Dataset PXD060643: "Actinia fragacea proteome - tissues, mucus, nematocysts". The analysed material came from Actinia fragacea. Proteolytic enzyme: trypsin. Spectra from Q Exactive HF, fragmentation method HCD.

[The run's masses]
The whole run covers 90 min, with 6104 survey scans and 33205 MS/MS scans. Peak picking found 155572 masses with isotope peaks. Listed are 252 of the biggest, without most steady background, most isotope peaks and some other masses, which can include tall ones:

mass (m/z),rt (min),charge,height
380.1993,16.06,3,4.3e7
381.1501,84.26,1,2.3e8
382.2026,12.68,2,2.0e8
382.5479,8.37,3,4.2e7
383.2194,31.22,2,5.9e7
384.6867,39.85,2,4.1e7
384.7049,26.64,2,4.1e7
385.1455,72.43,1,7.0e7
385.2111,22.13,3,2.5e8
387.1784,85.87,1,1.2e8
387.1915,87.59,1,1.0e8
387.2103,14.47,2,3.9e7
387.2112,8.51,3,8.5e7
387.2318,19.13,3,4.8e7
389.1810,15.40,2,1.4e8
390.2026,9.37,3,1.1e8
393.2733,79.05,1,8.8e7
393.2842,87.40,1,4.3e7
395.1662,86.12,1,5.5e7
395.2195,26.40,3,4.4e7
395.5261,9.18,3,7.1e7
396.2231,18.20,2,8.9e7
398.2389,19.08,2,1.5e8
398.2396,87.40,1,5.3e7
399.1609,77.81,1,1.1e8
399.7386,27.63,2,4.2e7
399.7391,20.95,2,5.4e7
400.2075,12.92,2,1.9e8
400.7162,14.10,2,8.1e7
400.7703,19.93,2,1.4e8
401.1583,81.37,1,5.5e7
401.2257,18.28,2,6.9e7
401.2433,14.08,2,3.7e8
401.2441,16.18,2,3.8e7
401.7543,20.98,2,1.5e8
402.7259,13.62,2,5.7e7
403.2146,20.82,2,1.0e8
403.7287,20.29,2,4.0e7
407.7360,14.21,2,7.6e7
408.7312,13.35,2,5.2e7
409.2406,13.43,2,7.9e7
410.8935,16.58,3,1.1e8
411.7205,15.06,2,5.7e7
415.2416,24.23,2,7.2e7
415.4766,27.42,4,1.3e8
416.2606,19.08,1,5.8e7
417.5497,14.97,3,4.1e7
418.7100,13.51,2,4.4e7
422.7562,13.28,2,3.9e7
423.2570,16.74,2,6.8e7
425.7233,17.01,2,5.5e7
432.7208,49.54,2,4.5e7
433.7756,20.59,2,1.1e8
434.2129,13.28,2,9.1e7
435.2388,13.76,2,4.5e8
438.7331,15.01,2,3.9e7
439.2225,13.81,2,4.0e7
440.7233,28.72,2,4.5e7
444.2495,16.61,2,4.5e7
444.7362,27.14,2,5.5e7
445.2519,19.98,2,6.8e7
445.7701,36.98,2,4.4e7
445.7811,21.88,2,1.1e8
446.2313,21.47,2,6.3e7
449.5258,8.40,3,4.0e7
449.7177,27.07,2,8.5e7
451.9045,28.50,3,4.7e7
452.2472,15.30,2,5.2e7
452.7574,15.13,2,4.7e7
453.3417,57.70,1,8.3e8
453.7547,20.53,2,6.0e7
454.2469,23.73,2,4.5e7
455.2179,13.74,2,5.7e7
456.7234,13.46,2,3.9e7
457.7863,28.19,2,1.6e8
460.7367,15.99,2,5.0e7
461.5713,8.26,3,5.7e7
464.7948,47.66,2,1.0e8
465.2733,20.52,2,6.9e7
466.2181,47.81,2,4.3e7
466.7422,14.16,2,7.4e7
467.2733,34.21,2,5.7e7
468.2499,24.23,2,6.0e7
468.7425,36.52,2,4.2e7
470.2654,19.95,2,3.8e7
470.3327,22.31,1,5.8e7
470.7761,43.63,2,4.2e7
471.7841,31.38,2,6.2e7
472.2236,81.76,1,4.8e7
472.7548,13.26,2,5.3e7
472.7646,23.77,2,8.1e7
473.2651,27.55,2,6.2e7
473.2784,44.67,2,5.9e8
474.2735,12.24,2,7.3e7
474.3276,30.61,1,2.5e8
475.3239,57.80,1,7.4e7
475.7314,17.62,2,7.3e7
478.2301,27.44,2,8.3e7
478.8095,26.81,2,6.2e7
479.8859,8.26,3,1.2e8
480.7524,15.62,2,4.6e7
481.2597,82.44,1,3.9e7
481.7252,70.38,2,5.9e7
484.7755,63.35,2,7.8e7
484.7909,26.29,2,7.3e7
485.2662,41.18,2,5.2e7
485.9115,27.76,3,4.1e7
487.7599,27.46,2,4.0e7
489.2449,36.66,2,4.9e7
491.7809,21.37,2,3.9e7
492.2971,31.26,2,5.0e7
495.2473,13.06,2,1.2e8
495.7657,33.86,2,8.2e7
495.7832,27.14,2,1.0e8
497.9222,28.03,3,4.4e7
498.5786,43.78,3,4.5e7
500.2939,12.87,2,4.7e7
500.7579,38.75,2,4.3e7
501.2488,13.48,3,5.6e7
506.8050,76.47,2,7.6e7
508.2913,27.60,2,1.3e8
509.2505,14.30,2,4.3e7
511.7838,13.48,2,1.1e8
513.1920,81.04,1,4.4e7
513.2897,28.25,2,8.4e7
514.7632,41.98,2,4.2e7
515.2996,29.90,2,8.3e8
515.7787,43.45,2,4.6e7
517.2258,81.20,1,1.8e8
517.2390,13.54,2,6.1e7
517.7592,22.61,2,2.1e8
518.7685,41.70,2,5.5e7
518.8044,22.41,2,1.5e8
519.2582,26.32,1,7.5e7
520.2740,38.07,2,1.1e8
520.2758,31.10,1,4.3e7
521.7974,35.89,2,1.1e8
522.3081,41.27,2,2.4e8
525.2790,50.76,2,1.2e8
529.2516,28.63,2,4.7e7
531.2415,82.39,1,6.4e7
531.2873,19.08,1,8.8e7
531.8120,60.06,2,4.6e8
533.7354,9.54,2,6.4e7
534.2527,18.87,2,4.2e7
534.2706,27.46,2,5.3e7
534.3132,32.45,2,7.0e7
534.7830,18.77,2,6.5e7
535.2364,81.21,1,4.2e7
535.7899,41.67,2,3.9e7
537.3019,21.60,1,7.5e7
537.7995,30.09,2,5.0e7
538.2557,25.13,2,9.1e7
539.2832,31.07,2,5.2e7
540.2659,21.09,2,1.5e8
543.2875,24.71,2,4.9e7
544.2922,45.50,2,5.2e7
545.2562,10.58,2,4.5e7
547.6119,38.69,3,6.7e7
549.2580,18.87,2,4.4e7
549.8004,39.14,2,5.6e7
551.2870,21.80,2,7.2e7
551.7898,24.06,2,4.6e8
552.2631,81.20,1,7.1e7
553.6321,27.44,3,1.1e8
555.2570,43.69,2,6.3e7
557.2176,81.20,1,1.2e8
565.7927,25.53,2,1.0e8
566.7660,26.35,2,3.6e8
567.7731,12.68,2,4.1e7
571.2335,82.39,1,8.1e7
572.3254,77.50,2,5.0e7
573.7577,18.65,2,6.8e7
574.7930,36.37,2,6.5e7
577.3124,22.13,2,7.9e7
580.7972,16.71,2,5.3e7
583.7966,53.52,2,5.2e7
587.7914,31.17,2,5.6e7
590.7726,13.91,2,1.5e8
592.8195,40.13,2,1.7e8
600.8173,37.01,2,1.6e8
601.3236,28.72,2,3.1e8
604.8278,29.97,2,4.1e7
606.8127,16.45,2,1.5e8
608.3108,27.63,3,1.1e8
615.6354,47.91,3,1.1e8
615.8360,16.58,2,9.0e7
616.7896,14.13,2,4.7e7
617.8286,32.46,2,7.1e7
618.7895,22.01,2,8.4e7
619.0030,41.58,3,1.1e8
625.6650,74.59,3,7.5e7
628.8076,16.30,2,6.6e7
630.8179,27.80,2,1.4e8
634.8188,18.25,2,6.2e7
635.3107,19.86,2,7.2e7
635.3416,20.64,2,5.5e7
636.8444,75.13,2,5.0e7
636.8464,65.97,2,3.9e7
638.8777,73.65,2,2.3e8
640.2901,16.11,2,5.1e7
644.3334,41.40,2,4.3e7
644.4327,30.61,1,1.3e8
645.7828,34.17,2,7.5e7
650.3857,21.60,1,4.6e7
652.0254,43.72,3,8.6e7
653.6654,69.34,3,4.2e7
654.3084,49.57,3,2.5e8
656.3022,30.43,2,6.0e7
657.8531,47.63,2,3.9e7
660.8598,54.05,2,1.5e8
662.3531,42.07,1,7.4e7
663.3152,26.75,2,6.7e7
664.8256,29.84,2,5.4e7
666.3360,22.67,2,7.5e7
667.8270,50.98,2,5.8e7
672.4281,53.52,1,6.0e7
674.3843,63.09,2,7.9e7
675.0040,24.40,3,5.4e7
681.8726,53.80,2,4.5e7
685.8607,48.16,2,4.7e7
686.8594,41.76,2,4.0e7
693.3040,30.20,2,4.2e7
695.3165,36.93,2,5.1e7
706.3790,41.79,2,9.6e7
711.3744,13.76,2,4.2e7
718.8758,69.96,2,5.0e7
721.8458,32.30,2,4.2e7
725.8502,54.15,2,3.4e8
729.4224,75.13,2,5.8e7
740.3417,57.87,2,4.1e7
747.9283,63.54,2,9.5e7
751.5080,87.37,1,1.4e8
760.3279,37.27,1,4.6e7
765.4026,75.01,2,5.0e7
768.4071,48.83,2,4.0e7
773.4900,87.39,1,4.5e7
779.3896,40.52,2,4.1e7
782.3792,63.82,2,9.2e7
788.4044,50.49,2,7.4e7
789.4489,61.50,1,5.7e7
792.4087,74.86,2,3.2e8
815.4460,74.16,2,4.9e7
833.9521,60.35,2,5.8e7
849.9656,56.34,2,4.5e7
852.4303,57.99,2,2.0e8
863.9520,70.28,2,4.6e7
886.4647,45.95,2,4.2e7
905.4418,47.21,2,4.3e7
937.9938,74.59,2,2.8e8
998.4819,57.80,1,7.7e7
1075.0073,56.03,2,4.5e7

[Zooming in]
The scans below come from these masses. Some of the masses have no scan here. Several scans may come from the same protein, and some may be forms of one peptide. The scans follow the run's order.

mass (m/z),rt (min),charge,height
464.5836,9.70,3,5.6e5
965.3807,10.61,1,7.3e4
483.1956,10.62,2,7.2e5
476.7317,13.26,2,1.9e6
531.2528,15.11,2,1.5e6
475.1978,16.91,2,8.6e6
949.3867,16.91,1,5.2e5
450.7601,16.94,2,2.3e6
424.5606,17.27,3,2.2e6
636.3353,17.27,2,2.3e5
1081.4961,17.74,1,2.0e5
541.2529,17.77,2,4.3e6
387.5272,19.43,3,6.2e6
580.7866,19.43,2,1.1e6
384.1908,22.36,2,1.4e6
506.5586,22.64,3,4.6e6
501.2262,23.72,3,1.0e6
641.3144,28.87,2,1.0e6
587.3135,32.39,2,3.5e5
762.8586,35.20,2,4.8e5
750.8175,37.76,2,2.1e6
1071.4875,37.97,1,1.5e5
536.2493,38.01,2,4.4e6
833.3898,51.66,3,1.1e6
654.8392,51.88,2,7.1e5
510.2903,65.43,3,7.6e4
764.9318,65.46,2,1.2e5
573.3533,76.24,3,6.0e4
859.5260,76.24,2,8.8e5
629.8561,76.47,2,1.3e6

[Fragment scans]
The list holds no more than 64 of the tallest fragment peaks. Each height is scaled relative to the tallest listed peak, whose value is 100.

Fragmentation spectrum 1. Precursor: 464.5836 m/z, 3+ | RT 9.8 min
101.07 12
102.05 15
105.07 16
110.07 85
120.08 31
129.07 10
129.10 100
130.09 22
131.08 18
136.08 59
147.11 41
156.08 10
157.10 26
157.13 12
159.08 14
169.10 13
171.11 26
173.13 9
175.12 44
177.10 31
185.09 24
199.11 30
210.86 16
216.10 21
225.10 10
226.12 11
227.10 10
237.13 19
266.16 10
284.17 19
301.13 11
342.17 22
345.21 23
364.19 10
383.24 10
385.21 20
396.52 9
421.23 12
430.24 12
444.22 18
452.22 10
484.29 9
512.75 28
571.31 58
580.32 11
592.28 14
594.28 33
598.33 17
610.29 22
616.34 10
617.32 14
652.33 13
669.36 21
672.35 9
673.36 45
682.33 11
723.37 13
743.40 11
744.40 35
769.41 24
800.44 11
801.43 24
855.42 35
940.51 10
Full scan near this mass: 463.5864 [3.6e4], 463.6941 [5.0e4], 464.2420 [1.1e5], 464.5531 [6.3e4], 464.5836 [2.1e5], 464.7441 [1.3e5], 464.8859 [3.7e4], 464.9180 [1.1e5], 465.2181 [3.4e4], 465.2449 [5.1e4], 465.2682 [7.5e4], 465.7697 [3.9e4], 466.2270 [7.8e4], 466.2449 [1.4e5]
Likeliest peptide: SQVHSALANTVHK, probability 99%
Assigned peaks: [(101.07, "Imm-Q"), (110.07, "Imm-H"), (129.10, "y1-H2O"), (130.09, "y1-NH3"), (147.11, "y1"), (216.10, "b2"), (266.16, "y2-H2O"), (284.17, "y2"), (383.24, "y3"), (452.22, "b4"), (484.29, "y4"), (580.32, "y5-H2O"), (592.28, "b6-H2O"), (598.33, "y5"), (610.29, "b6"), (652.33, "y6-NH3"), (669.36, "y6"), (723.37, "b7"), (940.51, "y9")]

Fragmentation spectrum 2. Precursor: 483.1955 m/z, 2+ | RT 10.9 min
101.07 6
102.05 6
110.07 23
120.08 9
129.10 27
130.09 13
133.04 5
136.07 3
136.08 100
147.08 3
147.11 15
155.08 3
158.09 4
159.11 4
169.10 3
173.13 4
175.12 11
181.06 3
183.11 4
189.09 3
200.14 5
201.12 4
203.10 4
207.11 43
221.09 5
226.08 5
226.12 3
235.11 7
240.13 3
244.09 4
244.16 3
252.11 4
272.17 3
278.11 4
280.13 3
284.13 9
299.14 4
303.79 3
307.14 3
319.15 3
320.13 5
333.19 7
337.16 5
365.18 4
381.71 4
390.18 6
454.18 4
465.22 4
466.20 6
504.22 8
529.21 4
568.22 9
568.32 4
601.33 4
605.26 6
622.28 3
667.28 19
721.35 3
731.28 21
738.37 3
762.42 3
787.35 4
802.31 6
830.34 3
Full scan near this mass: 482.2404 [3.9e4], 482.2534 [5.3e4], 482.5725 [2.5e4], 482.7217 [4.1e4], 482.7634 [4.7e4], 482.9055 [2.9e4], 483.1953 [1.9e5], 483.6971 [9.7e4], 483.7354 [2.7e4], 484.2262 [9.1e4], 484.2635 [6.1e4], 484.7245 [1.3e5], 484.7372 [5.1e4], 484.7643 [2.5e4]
Likeliest peptide: AYYNC[+57.0215]M[+15.9949]K, probability 90%
Assigned peaks: [(129.10, "y1-H2O"), (130.09, "y1-NH3"), (133.04, "Imm-C(cam)"), (136.08, "Imm-Y"), (147.11, "y1"), (207.11, "a2"), (235.11, "b2"), (278.11, "internal-YN"), (390.18, "y3-CH4SO"), (454.18, "y3"), (504.22, "y4-CH4SO"), (568.22, "y4"), (667.28, "y5-CH4SO"), (731.28, "y5")]

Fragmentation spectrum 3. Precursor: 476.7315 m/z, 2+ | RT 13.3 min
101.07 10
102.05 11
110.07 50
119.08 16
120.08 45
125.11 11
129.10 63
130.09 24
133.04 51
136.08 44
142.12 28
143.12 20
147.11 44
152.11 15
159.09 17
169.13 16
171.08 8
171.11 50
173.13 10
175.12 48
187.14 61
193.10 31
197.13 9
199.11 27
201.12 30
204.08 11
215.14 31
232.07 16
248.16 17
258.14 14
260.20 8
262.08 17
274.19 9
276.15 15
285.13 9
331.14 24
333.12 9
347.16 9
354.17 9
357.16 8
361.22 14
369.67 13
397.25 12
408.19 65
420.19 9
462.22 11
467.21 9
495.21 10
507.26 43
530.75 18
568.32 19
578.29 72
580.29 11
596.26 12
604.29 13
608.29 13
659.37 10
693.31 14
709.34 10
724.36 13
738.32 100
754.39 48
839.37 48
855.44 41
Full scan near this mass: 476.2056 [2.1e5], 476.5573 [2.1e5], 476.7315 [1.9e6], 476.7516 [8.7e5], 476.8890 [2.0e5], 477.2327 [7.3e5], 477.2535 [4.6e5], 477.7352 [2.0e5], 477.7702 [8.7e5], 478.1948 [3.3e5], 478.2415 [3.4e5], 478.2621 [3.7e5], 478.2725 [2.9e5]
Likeliest peptide: LTC[+57.0215]AVC[+57.0215]TK, probability 99%
Assigned peaks: [(129.10, "y1-H2O"), (130.09, "y1-NH3"), (133.04, "Imm-C(cam)"), (147.11, "y1"), (187.14, "a2"), (197.13, "b2-H2O"), (215.14, "b2"), (248.16, "y2"), (331.14, "internal-C[+57.0215]AV"), (333.12, "internal-TC[+57.0215]A"), (357.16, "b3-H2O"), (369.67, "y6++"), (408.19, "y3"), (420.19, "y7++"), (507.26, "y4"), (578.29, "y5"), (738.32, "y6"), (839.37, "y7")]

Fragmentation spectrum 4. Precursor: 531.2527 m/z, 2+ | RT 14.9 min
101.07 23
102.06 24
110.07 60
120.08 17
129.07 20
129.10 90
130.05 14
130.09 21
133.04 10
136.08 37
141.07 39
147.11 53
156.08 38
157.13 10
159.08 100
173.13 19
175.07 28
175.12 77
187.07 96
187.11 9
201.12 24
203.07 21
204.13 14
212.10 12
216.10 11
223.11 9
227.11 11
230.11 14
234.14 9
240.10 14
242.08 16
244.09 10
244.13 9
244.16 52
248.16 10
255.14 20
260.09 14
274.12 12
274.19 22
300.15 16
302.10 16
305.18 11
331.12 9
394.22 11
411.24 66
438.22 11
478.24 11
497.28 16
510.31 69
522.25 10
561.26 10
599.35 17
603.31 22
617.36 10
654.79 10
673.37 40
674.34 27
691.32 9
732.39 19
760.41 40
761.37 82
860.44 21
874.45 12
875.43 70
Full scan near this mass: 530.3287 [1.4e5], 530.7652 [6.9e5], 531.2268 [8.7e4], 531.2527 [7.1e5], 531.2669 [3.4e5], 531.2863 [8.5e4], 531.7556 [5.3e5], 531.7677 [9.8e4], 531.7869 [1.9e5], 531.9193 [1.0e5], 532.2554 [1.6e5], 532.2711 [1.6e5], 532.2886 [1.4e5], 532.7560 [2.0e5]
Likeliest peptide: GEDSYVHVR, probability 99%
Assigned peaks: [(102.06, "Imm-E"), (110.07, "Imm-H"), (136.08, "Imm-Y"), (159.08, "a2"), (175.07, "internal-DS-CO"), (175.12, "y1"), (187.07, "b2"), (203.07, "internal-DS"), (274.19, "y2"), (302.10, "b3"), (394.22, "y3-NH3"), (411.24, "y3"), (438.22, "y7++"), (510.31, "y4"), (522.25, "precursor-H2O++"), (673.37, "y5"), (760.41, "y6"), (875.43, "y7")]

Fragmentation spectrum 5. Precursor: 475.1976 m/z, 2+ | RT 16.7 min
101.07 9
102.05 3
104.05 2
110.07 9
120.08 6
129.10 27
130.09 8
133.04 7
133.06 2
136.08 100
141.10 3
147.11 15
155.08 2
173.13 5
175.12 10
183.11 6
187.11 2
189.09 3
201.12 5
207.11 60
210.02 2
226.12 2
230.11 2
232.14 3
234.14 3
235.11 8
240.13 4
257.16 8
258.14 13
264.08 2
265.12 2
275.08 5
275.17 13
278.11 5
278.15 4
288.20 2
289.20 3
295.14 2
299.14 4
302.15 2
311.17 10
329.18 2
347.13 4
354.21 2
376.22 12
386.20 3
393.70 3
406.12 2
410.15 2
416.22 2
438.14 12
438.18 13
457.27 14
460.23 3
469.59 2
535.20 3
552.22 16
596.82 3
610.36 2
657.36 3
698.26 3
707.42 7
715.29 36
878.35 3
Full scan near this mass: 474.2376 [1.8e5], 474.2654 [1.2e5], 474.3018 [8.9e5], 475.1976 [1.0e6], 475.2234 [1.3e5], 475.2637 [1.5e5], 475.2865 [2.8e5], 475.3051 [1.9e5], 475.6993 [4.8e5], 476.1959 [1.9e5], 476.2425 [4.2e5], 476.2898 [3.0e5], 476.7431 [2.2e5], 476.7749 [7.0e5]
Compared with scan 2, the neutral mass is about 16.00 Da lighter. The peaks in common include that scan's b2 and y1. Shifted by that mass: that scan's y3 to 438.18, y4 to 552.22, y5 to 715.29.
Likeliest peptide: AYYNC[+57.0215]MK, probability 99%
Assigned peaks: [(104.05, "Imm-M"), (129.10, "y1-H2O"), (130.09, "y1-NH3"), (133.04, "Imm-C(cam)"), (136.08, "Imm-Y"), (147.11, "y1"), (207.11, "a2"), (235.11, "b2"), (275.08, "internal-NC[+57.0215]"), (278.11, "internal-YN"), (278.15, "y2"), (406.12, "internal-NC[+57.0215]M"), (438.14, "internal-YNC[+57.0215]"), (438.18, "y3"), (535.20, "y4-NH3"), (552.22, "y4"), (698.26, "y5-NH3"), (715.29, "y5"), (878.35, "y6")]

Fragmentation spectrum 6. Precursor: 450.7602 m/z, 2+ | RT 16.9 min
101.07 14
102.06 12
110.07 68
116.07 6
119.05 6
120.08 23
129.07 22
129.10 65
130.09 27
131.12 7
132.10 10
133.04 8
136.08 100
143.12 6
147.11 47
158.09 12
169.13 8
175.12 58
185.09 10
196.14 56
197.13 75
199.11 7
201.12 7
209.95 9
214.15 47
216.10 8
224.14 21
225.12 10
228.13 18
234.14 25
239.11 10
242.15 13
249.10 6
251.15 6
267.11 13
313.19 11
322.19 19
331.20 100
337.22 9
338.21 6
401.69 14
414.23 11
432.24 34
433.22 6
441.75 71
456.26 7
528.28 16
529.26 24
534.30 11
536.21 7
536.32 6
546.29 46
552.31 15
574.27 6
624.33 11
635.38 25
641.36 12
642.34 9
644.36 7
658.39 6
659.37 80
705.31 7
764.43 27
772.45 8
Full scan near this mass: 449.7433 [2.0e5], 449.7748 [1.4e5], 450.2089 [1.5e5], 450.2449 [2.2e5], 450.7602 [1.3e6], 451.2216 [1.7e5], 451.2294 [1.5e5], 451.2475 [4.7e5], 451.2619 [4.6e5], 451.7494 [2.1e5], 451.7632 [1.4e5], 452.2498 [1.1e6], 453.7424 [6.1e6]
Likeliest peptide: QILNTPSK, probability 99%
Assigned peaks: [(101.07, "a1"), (129.10, "y1-H2O"), (130.09, "y1-NH3"), (147.11, "y1"), (185.09, "internal-PS"), (199.11, "internal-TP"), (214.15, "a2"), (216.10, "internal-NT"), (224.14, "b2-H2O"), (225.12, "b2-NH3"), (228.13, "internal-LN"), (234.14, "y2"), (242.15, "b2"), (313.19, "y3-H2O"), (331.20, "y3"), (337.22, "b3-H2O"), (338.21, "b3-NH3"), (414.23, "y4-H2O"), (432.24, "y4"), (441.75, "precursor-H2O++"), (528.28, "y5-H2O"), (529.26, "y5-NH3"), (546.29, "y5"), (552.31, "b5-H2O"), (641.36, "y6-H2O"), (642.34, "y6-NH3"), (659.37, "y6"), (772.45, "y7")]

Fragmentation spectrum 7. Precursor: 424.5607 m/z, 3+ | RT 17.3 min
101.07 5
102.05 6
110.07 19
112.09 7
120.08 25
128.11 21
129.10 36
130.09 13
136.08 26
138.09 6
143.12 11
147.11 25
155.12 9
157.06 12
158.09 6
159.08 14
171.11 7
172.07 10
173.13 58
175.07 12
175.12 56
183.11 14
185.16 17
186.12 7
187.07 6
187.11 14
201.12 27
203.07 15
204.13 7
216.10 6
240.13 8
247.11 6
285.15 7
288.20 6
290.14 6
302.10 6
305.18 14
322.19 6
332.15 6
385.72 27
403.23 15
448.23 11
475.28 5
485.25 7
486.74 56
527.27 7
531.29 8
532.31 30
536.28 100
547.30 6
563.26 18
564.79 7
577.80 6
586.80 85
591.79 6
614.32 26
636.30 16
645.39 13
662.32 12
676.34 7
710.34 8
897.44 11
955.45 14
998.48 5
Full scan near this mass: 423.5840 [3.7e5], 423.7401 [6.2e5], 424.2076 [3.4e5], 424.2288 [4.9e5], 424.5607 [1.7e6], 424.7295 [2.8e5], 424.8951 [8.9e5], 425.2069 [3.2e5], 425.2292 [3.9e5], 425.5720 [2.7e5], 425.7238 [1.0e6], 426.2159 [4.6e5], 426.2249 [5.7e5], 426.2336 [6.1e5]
Likeliest peptide: VTVSDRPGGIDR, probability 99%
Assigned peaks: [(112.09, "Imm-R-NH3"), (143.12, "internal-GI-CO"), (158.09, "y1-NH3"), (171.11, "internal-GI"), (173.13, "a2"), (175.07, "internal-SD-CO"), (175.12, "y1"), (183.11, "b2-H2O"), (187.11, "internal-VS"), (201.12, "b2"), (203.07, "internal-SD"), (290.14, "y2"), (385.72, "y7++"), (403.23, "y3"), (486.74, "y9++"), (527.27, "y10-H2O++"), (536.28, "y10++"), (577.80, "y11-H2O++"), (586.80, "y11++"), (614.32, "y6"), (955.45, "y9-NH3")]

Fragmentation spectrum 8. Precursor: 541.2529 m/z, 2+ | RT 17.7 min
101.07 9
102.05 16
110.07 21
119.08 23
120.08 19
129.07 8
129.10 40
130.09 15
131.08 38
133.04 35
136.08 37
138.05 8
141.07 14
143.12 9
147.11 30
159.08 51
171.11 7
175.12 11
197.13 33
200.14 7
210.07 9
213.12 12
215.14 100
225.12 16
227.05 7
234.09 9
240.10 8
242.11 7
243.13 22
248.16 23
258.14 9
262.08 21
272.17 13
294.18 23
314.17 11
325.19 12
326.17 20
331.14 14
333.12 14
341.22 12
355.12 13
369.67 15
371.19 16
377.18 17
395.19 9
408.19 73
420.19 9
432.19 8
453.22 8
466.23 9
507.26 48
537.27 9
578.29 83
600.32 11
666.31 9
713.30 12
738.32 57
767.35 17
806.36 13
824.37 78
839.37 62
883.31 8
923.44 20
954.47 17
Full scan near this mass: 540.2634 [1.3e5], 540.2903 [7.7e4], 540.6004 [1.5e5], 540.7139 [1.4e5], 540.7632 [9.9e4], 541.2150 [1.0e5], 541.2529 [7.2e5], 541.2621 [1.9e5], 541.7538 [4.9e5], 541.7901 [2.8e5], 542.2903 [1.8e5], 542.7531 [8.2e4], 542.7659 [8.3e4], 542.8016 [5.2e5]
Relative to scan 3, this peptide measures about 129.04 Da heavier. Recurring here: scan 3's y2, y3, y4, y5, y6, y6++, y7 and y7++.
Likeliest peptide: ELTC[+57.0215]AVC[+57.0215]TK, probability 99%
Assigned peaks: [(102.05, "a1"), (129.10, "y1-H2O"), (130.09, "y1-NH3"), (133.04, "Imm-C(cam)"), (143.12, "internal-AV-CO"), (147.11, "y1"), (171.11, "internal-AV"), (215.14, "a2"), (225.12, "b2-H2O"), (234.09, "internal-TC[+57.0215]-CO"), (243.13, "b2"), (248.16, "y2"), (262.08, "internal-TC[+57.0215]"), (326.17, "b3-H2O"), (331.14, "internal-C[+57.0215]AV"), (333.12, "internal-TC[+57.0215]A"), (369.67, "y6++"), (408.19, "y3"), (420.19, "y7++"), (432.19, "internal-TC[+57.0215]AV"), (507.26, "y4"), (578.29, "y5"), (738.32, "y6"), (839.37, "y7")]

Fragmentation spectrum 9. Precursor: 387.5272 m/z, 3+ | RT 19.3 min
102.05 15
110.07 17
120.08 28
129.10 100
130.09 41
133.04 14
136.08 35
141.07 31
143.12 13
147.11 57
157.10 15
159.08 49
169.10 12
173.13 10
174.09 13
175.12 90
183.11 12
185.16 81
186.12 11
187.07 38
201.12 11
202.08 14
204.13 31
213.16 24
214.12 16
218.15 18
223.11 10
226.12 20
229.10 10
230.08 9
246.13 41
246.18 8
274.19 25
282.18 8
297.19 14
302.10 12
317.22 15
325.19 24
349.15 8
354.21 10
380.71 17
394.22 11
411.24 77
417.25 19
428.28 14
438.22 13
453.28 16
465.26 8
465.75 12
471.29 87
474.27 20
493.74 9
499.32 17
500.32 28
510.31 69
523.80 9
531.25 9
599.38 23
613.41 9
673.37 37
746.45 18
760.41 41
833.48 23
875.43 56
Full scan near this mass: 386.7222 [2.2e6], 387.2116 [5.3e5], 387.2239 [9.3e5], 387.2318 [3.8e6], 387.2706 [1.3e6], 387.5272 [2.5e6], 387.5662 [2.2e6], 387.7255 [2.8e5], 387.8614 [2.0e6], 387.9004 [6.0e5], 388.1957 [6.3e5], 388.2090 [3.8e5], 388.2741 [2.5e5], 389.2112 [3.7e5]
Relative to scan 4, this peptide measures about 99.07 Da heavier. The peaks in common include scan 4's y1, y2, y3, y4, y5, y6, y7 and y7++.
Likeliest peptide: VGEDSYVHVR, probability 99%
Assigned peaks: [(102.05, "Imm-E"), (110.07, "Imm-H"), (129.10, "a2"), (136.08, "Imm-Y"), (157.10, "b2"), (175.12, "y1"), (274.19, "y2"), (302.10, "internal-GED"), (380.71, "y6++"), (394.22, "y3-NH3"), (411.24, "y3"), (438.22, "y7++"), (493.74, "b9++"), (510.31, "y4"), (531.25, "y9++"), (673.37, "y5"), (760.41, "y6"), (875.43, "y7")]

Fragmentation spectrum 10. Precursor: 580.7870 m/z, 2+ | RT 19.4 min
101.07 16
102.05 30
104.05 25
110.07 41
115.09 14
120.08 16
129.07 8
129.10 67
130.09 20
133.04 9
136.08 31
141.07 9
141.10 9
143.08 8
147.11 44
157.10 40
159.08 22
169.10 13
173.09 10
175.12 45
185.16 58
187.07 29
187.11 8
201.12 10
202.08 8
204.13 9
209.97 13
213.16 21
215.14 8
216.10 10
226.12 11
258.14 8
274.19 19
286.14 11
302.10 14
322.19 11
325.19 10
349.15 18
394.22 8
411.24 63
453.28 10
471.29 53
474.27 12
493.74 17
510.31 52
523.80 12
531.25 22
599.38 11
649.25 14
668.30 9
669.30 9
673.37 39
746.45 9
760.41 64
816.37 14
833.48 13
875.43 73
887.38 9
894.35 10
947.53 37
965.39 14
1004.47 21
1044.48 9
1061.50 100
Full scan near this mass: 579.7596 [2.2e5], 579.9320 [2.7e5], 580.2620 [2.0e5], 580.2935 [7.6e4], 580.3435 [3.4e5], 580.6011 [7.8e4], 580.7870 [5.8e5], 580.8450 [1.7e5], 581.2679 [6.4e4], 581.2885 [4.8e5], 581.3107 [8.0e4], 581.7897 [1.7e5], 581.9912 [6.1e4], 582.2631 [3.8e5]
Same neutral mass as scan 9, at another charge and at about the same time. Shared peaks include that scan's y1, y2, y3, y4, y5, y6, y7 and y9++.
Likeliest peptide: VGEDSYVHVR, probability 99%
Assigned peaks: [(102.05, "Imm-E"), (110.07, "Imm-H"), (129.10, "a2"), (136.08, "Imm-Y"), (157.10, "b2"), (159.08, "internal-GE-CO"), (175.12, "y1"), (187.07, "internal-GE"), (258.14, "a3"), (274.19, "y2"), (286.14, "b3"), (302.10, "internal-GED"), (394.22, "y3-NH3"), (411.24, "y3"), (510.31, "y4"), (531.25, "y9++"), (673.37, "y5"), (760.41, "y6"), (875.43, "y7"), (887.38, "b8"), (1004.47, "y8"), (1044.48, "y9-NH3"), (1061.50, "y9")]

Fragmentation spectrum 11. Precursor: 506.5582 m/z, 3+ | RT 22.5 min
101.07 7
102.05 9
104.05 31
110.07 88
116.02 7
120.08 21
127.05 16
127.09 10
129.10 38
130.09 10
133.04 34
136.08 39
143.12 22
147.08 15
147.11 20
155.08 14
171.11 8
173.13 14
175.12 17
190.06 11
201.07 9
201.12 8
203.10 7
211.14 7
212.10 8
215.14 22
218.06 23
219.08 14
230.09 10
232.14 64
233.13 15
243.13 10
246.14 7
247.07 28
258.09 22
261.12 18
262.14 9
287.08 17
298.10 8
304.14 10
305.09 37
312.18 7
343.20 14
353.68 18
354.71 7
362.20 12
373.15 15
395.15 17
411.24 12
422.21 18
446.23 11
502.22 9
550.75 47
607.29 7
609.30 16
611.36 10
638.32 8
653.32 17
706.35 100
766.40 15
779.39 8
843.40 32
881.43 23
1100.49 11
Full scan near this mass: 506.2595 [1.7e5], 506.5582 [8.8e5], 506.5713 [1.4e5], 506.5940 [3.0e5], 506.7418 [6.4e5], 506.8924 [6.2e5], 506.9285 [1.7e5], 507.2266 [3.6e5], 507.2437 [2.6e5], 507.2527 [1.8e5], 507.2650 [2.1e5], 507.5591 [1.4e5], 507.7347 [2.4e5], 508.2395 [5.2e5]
Likeliest peptide: C[+57.0215]GSLPC[+57.0215]HPYVDGR, probability 99%
Assigned peaks: [(110.07, "Imm-H"), (133.04, "a1"), (136.08, "Imm-Y"), (173.13, "internal-SL-CO"), (175.12, "y1"), (190.06, "a2"), (201.12, "internal-SL"), (211.14, "internal-LP"), (218.06, "b2"), (230.09, "internal-PC[+57.0215]-CO"), (232.14, "y2"), (233.13, "internal-PY-CO"), (258.09, "internal-PC[+57.0215]"), (261.12, "internal-PY"), (287.08, "b3-H2O"), (298.10, "internal-C[+57.0215]H"), (305.09, "b3"), (353.68, "y6++"), (395.15, "internal-PC[+57.0215]H"), (422.21, "y7++"), (446.23, "y4"), (502.22, "y8++"), (550.75, "y9++"), (607.29, "y10++"), (609.30, "y5"), (706.35, "y6"), (843.40, "y7"), (1100.49, "y9")]

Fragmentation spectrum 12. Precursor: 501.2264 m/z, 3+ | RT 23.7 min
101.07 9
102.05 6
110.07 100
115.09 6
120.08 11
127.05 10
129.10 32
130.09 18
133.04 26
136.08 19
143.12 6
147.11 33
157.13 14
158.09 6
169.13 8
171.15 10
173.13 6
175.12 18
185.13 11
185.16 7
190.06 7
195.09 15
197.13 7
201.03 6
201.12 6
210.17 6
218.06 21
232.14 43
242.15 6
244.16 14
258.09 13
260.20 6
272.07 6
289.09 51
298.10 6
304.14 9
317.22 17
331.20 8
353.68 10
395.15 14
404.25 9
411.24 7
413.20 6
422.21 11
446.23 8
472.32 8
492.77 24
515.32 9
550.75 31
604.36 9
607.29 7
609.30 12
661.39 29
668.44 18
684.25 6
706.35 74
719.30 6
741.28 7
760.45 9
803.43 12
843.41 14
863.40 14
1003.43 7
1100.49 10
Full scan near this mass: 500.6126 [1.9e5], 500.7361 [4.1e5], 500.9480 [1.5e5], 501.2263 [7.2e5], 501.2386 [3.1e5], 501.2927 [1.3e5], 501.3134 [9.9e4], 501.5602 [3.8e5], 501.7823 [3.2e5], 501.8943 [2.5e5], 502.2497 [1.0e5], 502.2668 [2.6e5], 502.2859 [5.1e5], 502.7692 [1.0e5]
Likeliest peptide: C[+57.0215]GALPC[+57.0215]HPYVDGR, probability 99%
Assigned peaks: [(110.07, "Imm-H"), (133.04, "a1"), (136.08, "Imm-Y"), (157.13, "internal-AL-CO"), (158.09, "y1-NH3"), (175.12, "y1"), (185.13, "internal-AL"), (190.06, "a2"), (218.06, "b2"), (232.14, "y2"), (242.15, "internal-GAL"), (258.09, "internal-PC[+57.0215]"), (289.09, "b3"), (298.10, "internal-C[+57.0215]H"), (353.68, "y6++"), (395.15, "internal-PC[+57.0215]H"), (413.20, "y7-H2O++"), (422.21, "y7++"), (446.23, "y4"), (550.75, "y9++"), (607.29, "y10++"), (609.30, "y5"), (706.35, "y6"), (843.41, "y7"), (1003.43, "y8"), (1100.49, "y9")]
Likely co-fragmented peptide: HGMWGDGLK, charge 2, m/z 500.74; its peaks: y1 147.11, b2 195.09, y2 260.20, y3 317.22, b6 684.25, b7 741.28, y8 863.40

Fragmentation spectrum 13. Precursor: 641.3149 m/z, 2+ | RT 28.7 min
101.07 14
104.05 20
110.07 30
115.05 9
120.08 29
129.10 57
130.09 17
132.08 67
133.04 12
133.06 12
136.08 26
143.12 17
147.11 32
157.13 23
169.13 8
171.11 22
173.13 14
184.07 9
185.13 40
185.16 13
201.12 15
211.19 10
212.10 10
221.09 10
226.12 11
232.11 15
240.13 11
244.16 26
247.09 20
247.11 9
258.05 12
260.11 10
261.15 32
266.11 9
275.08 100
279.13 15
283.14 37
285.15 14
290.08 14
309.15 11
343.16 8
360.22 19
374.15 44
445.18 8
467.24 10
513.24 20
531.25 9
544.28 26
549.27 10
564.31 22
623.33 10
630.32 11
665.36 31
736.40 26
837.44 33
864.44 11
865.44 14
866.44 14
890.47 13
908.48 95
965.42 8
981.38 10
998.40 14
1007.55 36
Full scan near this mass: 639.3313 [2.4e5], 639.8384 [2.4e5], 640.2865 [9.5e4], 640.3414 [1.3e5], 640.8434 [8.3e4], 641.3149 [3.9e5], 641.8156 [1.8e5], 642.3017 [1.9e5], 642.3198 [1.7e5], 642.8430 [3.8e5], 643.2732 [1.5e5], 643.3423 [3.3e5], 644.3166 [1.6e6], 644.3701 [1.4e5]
Likeliest peptide: NC[+57.0215]VATATGFVNK, probability 99%
Assigned peaks: [(120.08, "Imm-F"), (129.10, "y1-H2O"), (130.09, "y1-NH3"), (133.04, "Imm-C(cam)"), (143.12, "internal-VA-CO"), (147.11, "y1"), (171.11, "internal-VA"), (232.11, "internal-C[+57.0215]V-CO"), (247.09, "a2"), (258.05, "b2-NH3"), (260.11, "internal-C[+57.0215]V"), (261.15, "y2"), (275.08, "b2"), (360.22, "y3"), (374.15, "b3"), (445.18, "b4"), (564.31, "y5"), (665.36, "y6"), (736.40, "y7"), (837.44, "y8"), (890.47, "y9-H2O"), (908.48, "y9"), (1007.55, "y10")]

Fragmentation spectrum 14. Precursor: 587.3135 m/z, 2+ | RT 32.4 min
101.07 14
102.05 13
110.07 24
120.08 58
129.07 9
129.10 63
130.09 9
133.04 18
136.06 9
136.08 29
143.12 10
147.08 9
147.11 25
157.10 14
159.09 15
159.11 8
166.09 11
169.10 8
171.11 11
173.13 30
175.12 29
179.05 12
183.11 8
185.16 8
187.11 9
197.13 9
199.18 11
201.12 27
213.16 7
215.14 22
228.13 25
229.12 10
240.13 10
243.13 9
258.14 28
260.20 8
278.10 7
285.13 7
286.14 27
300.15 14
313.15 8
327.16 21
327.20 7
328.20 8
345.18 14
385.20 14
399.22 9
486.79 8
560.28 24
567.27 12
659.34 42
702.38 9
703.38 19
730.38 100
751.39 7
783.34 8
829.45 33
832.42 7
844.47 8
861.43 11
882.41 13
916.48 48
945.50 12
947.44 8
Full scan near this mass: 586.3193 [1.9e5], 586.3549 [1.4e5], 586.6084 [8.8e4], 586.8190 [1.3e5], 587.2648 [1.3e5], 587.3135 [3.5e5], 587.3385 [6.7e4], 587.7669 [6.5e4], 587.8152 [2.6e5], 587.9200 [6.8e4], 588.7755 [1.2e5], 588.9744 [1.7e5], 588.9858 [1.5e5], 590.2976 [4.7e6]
Likeliest peptide: no confident match

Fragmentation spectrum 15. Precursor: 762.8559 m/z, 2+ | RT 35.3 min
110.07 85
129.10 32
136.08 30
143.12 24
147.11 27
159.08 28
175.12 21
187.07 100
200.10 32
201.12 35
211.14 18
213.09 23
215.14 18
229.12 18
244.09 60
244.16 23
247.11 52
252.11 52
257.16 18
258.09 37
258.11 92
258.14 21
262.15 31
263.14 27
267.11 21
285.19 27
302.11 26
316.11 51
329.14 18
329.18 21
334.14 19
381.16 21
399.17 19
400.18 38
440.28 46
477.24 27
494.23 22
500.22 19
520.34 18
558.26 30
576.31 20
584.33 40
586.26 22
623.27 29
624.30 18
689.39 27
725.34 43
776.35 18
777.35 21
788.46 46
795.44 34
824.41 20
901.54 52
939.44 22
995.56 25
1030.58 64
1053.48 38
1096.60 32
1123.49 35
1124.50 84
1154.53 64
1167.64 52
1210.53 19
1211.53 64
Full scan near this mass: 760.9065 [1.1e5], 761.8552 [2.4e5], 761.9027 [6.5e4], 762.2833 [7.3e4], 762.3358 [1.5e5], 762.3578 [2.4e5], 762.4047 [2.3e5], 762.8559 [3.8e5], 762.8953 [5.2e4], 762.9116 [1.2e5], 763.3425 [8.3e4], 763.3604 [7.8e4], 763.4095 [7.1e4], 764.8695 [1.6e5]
Likeliest peptide: DAALTNDVTMGTSTK, probability 90%
Assigned peaks: [(129.10, "y1-H2O"), (147.11, "y1"), (159.08, "a2"), (187.07, "b2"), (258.11, "b3"), (329.14, "internal-NDV"), (329.18, "internal-LTN"), (624.30, "y6"), (725.34, "y7"), (824.41, "y8"), (939.44, "y9"), (1053.48, "y10"), (1154.53, "y11")]

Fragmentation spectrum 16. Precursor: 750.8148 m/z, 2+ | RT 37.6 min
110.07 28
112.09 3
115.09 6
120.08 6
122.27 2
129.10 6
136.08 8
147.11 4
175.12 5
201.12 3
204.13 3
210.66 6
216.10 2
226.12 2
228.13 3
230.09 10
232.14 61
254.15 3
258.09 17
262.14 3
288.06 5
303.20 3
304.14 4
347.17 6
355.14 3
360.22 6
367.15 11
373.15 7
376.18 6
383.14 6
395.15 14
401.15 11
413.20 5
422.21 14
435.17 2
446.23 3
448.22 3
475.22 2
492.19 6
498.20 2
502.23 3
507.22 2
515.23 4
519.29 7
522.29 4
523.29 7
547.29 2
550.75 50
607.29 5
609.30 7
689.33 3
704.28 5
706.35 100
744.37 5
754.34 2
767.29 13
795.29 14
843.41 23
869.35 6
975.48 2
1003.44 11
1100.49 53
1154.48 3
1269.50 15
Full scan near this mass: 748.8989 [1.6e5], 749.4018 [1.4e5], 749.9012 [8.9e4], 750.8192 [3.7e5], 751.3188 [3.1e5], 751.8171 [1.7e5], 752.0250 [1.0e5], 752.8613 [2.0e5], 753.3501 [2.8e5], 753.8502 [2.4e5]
Likeliest peptide: C[+39.9949]GSLPC[+57.0215]HPYVDGR, probability 40%
Assigned peaks: [(110.07, "Imm-H"), (112.09, "Imm-R-NH3"), (136.08, "Imm-Y"), (175.12, "y1"), (201.12, "internal-SL"), (230.09, "internal-PC[+57.0215]-CO"), (232.14, "y2"), (258.09, "internal-PC[+57.0215]"), (288.06, "b3"), (347.17, "y3"), (373.15, "a4"), (383.14, "b4-H2O"), (395.15, "internal-PC[+57.0215]H"), (401.15, "b4"), (413.20, "y7-H2O++"), (422.21, "y7++"), (446.23, "y4"), (475.22, "internal-PYVD"), (498.20, "b5"), (502.23, "y8++"), (550.75, "y9++"), (607.29, "y10++"), (609.30, "y5"), (689.33, "y6-NH3"), (706.35, "y6"), (767.29, "a7"), (795.29, "b7"), (843.41, "y7"), (1003.44, "y8"), (1100.49, "y9"), (1154.48, "b10"), (1269.50, "b11")]

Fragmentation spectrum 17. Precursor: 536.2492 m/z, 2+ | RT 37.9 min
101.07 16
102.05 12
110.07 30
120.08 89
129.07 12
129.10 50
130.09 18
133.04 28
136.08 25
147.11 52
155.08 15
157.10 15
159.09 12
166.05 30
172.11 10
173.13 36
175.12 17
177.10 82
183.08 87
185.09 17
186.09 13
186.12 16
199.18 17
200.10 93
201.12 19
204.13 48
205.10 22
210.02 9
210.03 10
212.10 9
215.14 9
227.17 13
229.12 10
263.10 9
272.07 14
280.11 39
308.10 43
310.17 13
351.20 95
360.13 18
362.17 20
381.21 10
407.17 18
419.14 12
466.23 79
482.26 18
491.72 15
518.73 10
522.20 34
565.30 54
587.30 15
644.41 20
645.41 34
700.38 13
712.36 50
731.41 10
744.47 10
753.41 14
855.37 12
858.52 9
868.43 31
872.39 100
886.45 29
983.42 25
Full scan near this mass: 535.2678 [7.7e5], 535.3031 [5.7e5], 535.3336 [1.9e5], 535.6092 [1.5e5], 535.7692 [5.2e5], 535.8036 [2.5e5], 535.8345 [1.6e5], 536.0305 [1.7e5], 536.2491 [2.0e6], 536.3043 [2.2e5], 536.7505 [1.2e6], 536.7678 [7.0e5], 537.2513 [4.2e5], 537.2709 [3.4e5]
Likeliest peptide: AQC[+57.0215]FVDFGK, probability 99%
Assigned peaks: [(101.07, "Imm-Q"), (120.08, "Imm-F"), (129.10, "y1-H2O"), (130.09, "y1-NH3"), (133.04, "Imm-C(cam)"), (147.11, "y1"), (172.11, "a2"), (183.08, "b2-NH3"), (186.12, "y2-H2O"), (200.10, "b2"), (204.13, "y2"), (263.10, "internal-DF"), (280.11, "internal-C[+57.0215]F-CO"), (308.10, "internal-C[+57.0215]F"), (351.20, "y3"), (360.13, "b3"), (362.17, "internal-FVD"), (407.17, "internal-C[+57.0215]FV"), (466.23, "y4"), (491.72, "y8-H2O++"), (522.20, "internal-C[+57.0215]FVD"), (565.30, "y5"), (712.36, "y6"), (855.37, "y7-NH3"), (872.39, "y7"), (983.42, "y8-NH3")]
Likely co-fragmented peptide: GFDSAITAYK, charge 2, m/z 536.77; its peaks: b2 205.10, y2 310.17, y3 381.21, y4 482.26, y7 753.41, y8 868.43

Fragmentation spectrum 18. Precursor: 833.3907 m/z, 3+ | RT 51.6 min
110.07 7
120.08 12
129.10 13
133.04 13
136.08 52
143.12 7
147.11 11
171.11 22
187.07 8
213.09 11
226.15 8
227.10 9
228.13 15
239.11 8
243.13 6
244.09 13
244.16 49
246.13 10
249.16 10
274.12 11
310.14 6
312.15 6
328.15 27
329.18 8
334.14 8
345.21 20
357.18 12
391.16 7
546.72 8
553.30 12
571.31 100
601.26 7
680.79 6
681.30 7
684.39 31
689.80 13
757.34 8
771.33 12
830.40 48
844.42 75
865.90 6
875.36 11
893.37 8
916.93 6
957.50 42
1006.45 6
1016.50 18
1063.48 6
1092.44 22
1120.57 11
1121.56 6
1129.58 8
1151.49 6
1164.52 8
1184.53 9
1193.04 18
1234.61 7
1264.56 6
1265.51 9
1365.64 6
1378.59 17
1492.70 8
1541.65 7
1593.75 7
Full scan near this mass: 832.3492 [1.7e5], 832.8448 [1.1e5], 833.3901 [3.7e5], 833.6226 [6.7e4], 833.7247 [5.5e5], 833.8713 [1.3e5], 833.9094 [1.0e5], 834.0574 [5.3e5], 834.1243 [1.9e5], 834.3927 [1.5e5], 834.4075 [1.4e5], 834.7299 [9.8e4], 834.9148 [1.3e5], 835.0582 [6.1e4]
Likeliest peptide: IGGEYYSHKGGGAN[+0.9840]YVC[+57.0215]LPETPK, probability 75%
Assigned peaks: [(110.07, "Imm-H"), (129.10, "y1-H2O"), (133.04, "Imm-C(cam)"), (136.08, "Imm-Y"), (143.12, "a2"), (147.11, "y1"), (171.11, "b2"), (187.07, "internal-GE"), (226.15, "y2-H2O"), (227.10, "internal-PE"), (228.13, "b3"), (244.09, "internal-GGE"), (244.16, "y2"), (246.13, "internal-C[+57.0215]L-CO"), (274.12, "internal-C[+57.0215]L"), (310.14, "internal-PET-H2O"), (328.15, "internal-PET"), (329.18, "a4"), (345.21, "y3"), (357.18, "b4"), (553.30, "y5-H2O"), (571.31, "y5"), (684.39, "y6"), (844.42, "y7"), (1164.52, "y21++"), (1184.53, "y22-NH3++"), (1193.04, "y22++")]

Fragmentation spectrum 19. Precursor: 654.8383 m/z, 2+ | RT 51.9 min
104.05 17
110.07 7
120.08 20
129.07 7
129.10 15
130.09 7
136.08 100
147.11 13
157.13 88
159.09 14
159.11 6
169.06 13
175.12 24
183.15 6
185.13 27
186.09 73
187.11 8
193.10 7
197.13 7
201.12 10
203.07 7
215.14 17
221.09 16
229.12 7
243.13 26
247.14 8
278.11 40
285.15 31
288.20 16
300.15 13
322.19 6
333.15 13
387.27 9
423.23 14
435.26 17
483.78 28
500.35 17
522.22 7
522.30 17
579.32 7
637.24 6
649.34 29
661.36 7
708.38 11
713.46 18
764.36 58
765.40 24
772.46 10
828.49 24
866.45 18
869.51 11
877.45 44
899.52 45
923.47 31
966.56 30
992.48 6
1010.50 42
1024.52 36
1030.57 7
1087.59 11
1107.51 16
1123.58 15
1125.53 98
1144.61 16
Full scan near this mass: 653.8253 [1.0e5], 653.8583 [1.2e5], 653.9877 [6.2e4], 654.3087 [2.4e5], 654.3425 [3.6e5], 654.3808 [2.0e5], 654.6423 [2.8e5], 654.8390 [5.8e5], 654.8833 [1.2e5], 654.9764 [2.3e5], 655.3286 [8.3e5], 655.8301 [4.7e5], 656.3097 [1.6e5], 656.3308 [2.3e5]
Likeliest peptide: GQVFIN[+0.9840]GFNVGR, probability 99%
Assigned peaks: [(120.08, "Imm-F"), (169.06, "b2-NH3"), (175.12, "y1"), (186.09, "b2"), (285.15, "b3"), (649.34, "y6"), (764.36, "y7"), (877.45, "y8"), (1024.52, "y9"), (1123.58, "y10")]

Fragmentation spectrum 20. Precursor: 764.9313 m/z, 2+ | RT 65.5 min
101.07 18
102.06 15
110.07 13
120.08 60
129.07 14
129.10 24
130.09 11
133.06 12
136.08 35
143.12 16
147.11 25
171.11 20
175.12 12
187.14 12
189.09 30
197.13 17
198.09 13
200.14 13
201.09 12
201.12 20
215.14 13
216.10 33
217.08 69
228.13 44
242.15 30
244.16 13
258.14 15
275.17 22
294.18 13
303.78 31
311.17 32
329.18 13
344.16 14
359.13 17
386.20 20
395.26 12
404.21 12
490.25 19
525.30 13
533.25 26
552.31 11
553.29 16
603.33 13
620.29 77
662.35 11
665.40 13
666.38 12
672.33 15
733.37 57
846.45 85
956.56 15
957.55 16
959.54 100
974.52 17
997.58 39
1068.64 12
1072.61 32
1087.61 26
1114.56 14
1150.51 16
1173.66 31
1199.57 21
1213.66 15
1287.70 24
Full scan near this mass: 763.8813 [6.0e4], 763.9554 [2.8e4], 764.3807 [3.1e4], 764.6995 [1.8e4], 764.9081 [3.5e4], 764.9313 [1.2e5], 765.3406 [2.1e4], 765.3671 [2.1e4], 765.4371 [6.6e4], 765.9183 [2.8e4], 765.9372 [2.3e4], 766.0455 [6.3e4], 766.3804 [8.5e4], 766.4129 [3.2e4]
Likeliest peptide: GALNTLLLLSEEQK, probability 99%
Assigned peaks: [(101.07, "a2"), (102.06, "Imm-E"), (129.07, "b2"), (129.10, "y1-H2O"), (130.09, "y1-NH3"), (147.11, "y1"), (187.14, "internal-TL-CO"), (189.09, "internal-SE-CO"), (197.13, "internal-TL-H2O"), (198.09, "internal-NT-H2O"), (200.14, "internal-LN-CO"), (201.12, "internal-LS"), (215.14, "internal-TL"), (216.10, "internal-NT"), (217.08, "internal-SE"), (228.13, "internal-LN"), (242.15, "b3"), (258.14, "y2-NH3"), (275.17, "y2"), (311.17, "internal-LNT-H2O"), (329.18, "internal-LNT"), (386.20, "y3-H2O"), (404.21, "y3"), (533.25, "y4"), (552.31, "b6-H2O"), (553.29, "b6-NH3"), (620.29, "y5"), (665.40, "b7-H2O"), (666.38, "b7-NH3"), (733.37, "y6"), (846.45, "y7"), (959.54, "y8"), (1072.61, "y9"), (1173.66, "y10"), (1287.70, "y11")]

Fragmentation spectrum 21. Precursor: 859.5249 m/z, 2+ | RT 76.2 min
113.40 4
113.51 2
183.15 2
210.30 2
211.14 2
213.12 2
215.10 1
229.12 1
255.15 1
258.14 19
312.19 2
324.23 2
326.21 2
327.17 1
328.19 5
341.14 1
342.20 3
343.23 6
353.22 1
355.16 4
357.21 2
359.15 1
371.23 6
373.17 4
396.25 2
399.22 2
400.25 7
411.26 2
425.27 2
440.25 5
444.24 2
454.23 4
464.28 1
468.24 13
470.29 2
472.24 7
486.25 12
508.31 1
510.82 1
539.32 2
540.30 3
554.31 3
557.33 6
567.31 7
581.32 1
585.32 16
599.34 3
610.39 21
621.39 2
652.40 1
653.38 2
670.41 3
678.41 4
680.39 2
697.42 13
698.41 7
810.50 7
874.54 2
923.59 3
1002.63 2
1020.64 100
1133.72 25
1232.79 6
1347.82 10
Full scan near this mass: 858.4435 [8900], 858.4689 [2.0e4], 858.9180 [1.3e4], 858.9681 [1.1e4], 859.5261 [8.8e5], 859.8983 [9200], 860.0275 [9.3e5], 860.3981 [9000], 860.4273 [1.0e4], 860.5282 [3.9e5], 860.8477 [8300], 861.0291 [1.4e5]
Likeliest peptide: SGLLDVLPILSPLGPVK, probability 99%
Assigned peaks: [(183.15, "internal-LP-CO"), (211.14, "internal-LP"), (215.10, "internal-DV"), (229.12, "internal-LD"), (258.14, "b3"), (324.23, "internal-LPI"), (326.21, "y3-NH3"), (328.19, "internal-LDV"), (342.20, "internal-LLD"), (343.23, "y3"), (353.22, "b4-H2O"), (371.23, "b4"), (399.22, "internal-GLLD"), (400.25, "y4"), (411.26, "internal-PILS"), (464.28, "internal-PLGPV"), (468.24, "b5-H2O"), (486.25, "b5"), (508.31, "internal-PILSP"), (510.82, "y10++"), (557.33, "a6"), (567.31, "b6-H2O"), (585.32, "b6"), (610.39, "y6"), (621.39, "internal-PILSPL"), (670.41, "a7"), (680.39, "b7-H2O"), (697.42, "y7"), (698.41, "b7"), (810.50, "y8"), (923.59, "y9"), (1002.63, "y10-H2O"), (1020.64, "y10"), (1133.72, "y11"), (1232.79, "y12"), (1347.82, "y13")]

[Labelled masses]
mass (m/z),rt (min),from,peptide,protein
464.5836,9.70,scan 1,SQVHSALANTVHK,Uncharacterized protein LOC116294163 (A0A6P8HR47)
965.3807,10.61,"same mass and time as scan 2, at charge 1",AYYNC[+57.0215]M[+15.9949]K,Uncharacterized protein LOC116303925 (A0A6P8IT01)
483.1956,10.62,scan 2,AYYNC[+57.0215]M[+15.9949]K,Uncharacterized protein LOC116303925 (A0A6P8IT01)
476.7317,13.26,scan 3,LTC[+57.0215]AVC[+57.0215]TK,Short-chain collagen C4-like (A0A6P8HM03)
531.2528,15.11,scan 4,GEDSYVHVR,Cystatin-B-like (A0A6P8HAV4)
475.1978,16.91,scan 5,AYYNC[+57.0215]MK,Uncharacterized protein LOC116303925 (A0A6P8IT01)
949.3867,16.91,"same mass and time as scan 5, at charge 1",AYYNC[+57.0215]MK,Uncharacterized protein LOC116303925 (A0A6P8IT01)
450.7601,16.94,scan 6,QILNTPSK,Uncharacterized protein LOC116294163 (A0A6P8HR47)
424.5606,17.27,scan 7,VTVSDRPGGIDR,L-serine deaminase (A0A6P8H2A5)
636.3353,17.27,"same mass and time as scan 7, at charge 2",VTVSDRPGGIDR,L-serine deaminase (A0A6P8H2A5)
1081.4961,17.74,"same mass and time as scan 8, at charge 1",ELTC[+57.0215]AVC[+57.0215]TK,Short-chain collagen C4-like (A0A6P8HM03)
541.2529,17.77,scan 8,ELTC[+57.0215]AVC[+57.0215]TK,Short-chain collagen C4-like (A0A6P8HM03)
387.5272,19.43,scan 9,VGEDSYVHVR,Cystatin-B-like (A0A6P8HAV4)
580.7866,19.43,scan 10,VGEDSYVHVR,Cystatin-B-like (A0A6P8HAV4)
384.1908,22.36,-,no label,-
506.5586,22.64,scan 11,C[+57.0215]GSLPC[+57.0215]HPYVDGR,a variant or close relative of Short-chain collagen C4-like (A0A6P8HM03)
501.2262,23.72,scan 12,C[+57.0215]GALPC[+57.0215]HPYVDGR,Short-chain collagen C4-like (A0A6P8HM03)
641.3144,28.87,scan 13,NC[+57.0215]VATATGFVNK,Uncharacterized protein LOC116303925 (A0A6P8IT01)
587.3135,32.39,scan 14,no label,-
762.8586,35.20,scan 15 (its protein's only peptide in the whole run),DAALTNDVTMGTSTK,Mucin-like protein (A0A6P8IQ32) (rests on one peptide)
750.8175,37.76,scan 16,C[+39.9949]GSLPC[+57.0215]HPYVDGR (only a guess),"a variant or close relative of Short-chain collagen C4-like (A0A6P8HM03), if the peptide is right"
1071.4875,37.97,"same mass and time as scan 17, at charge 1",AQC[+57.0215]FVDFGK,Uncharacterized protein LOC116303925 (A0A6P8IT01)
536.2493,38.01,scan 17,AQC[+57.0215]FVDFGK,Uncharacterized protein LOC116303925 (A0A6P8IT01)
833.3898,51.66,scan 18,IGGEYYSHKGGGAN[+0.9840]YVC[+57.0215]LPETPK (uncertain),"a variant or close relative of Short-chain collagen C4-like (A0A6P8HM03), if the peptide is right"
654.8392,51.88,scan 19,GQVFIN[+0.9840]GFNVGR,Beta-galactosidase (A0A6P8HY59)
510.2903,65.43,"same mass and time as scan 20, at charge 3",GALNTLLLLSEEQK,L-serine deaminase (A0A6P8H2A5)
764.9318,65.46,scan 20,GALNTLLLLSEEQK,L-serine deaminase (A0A6P8H2A5)
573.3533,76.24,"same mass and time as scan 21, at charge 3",SGLLDVLPILSPLGPVK,Beta-galactosidase (A0A6P8HY59)
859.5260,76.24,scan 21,SGLLDVLPILSPLGPVK,Beta-galactosidase (A0A6P8HY59)
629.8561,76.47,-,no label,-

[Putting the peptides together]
- Scans 1 and 6: 2 peptides of Uncharacterized protein LOC116294163 (LOC116294163, A0A6P8HR47, Actinia tenebrosa). These scans cover residues 104-111 and 119-131 of its 253 residues.
- Scans 2, 5, 13 and 17: 3 peptides of Uncharacterized protein LOC116303925 (LOC116303925, A0A6P8IT01, Actinia tenebrosa). These scans cover residues 64-70, 89-100 and 297-305 of its 313 residues.
- Scans 3, 8, 11 and 12: 4 peptides of Short-chain collagen C4-like (LOC116290707, A0A6P8HM03, Actinia tenebrosa) or of its close relatives. Scans 16 and 18 may belong here too.
- Scans 4, 9 and 10: 2 peptides of Cystatin-B-like (LOC116289937, A0A6P8HAV4, Actinia tenebrosa). These scans cover residues 59-68 of its 98 residues.
- Scans 7 and 20: 2 peptides of L-serine deaminase (LOC116287951, A0A6P8H2A5, Actinia tenebrosa). These scans cover residues 100-113 and 379-390 of its 467 residues.
- Scans 19 and 21: 2 peptides of Beta-galactosidase (LOC116296428, A0A6P8HY59, Actinia tenebrosa). These scans cover residues 385-401 and 569-580 of its 688 residues.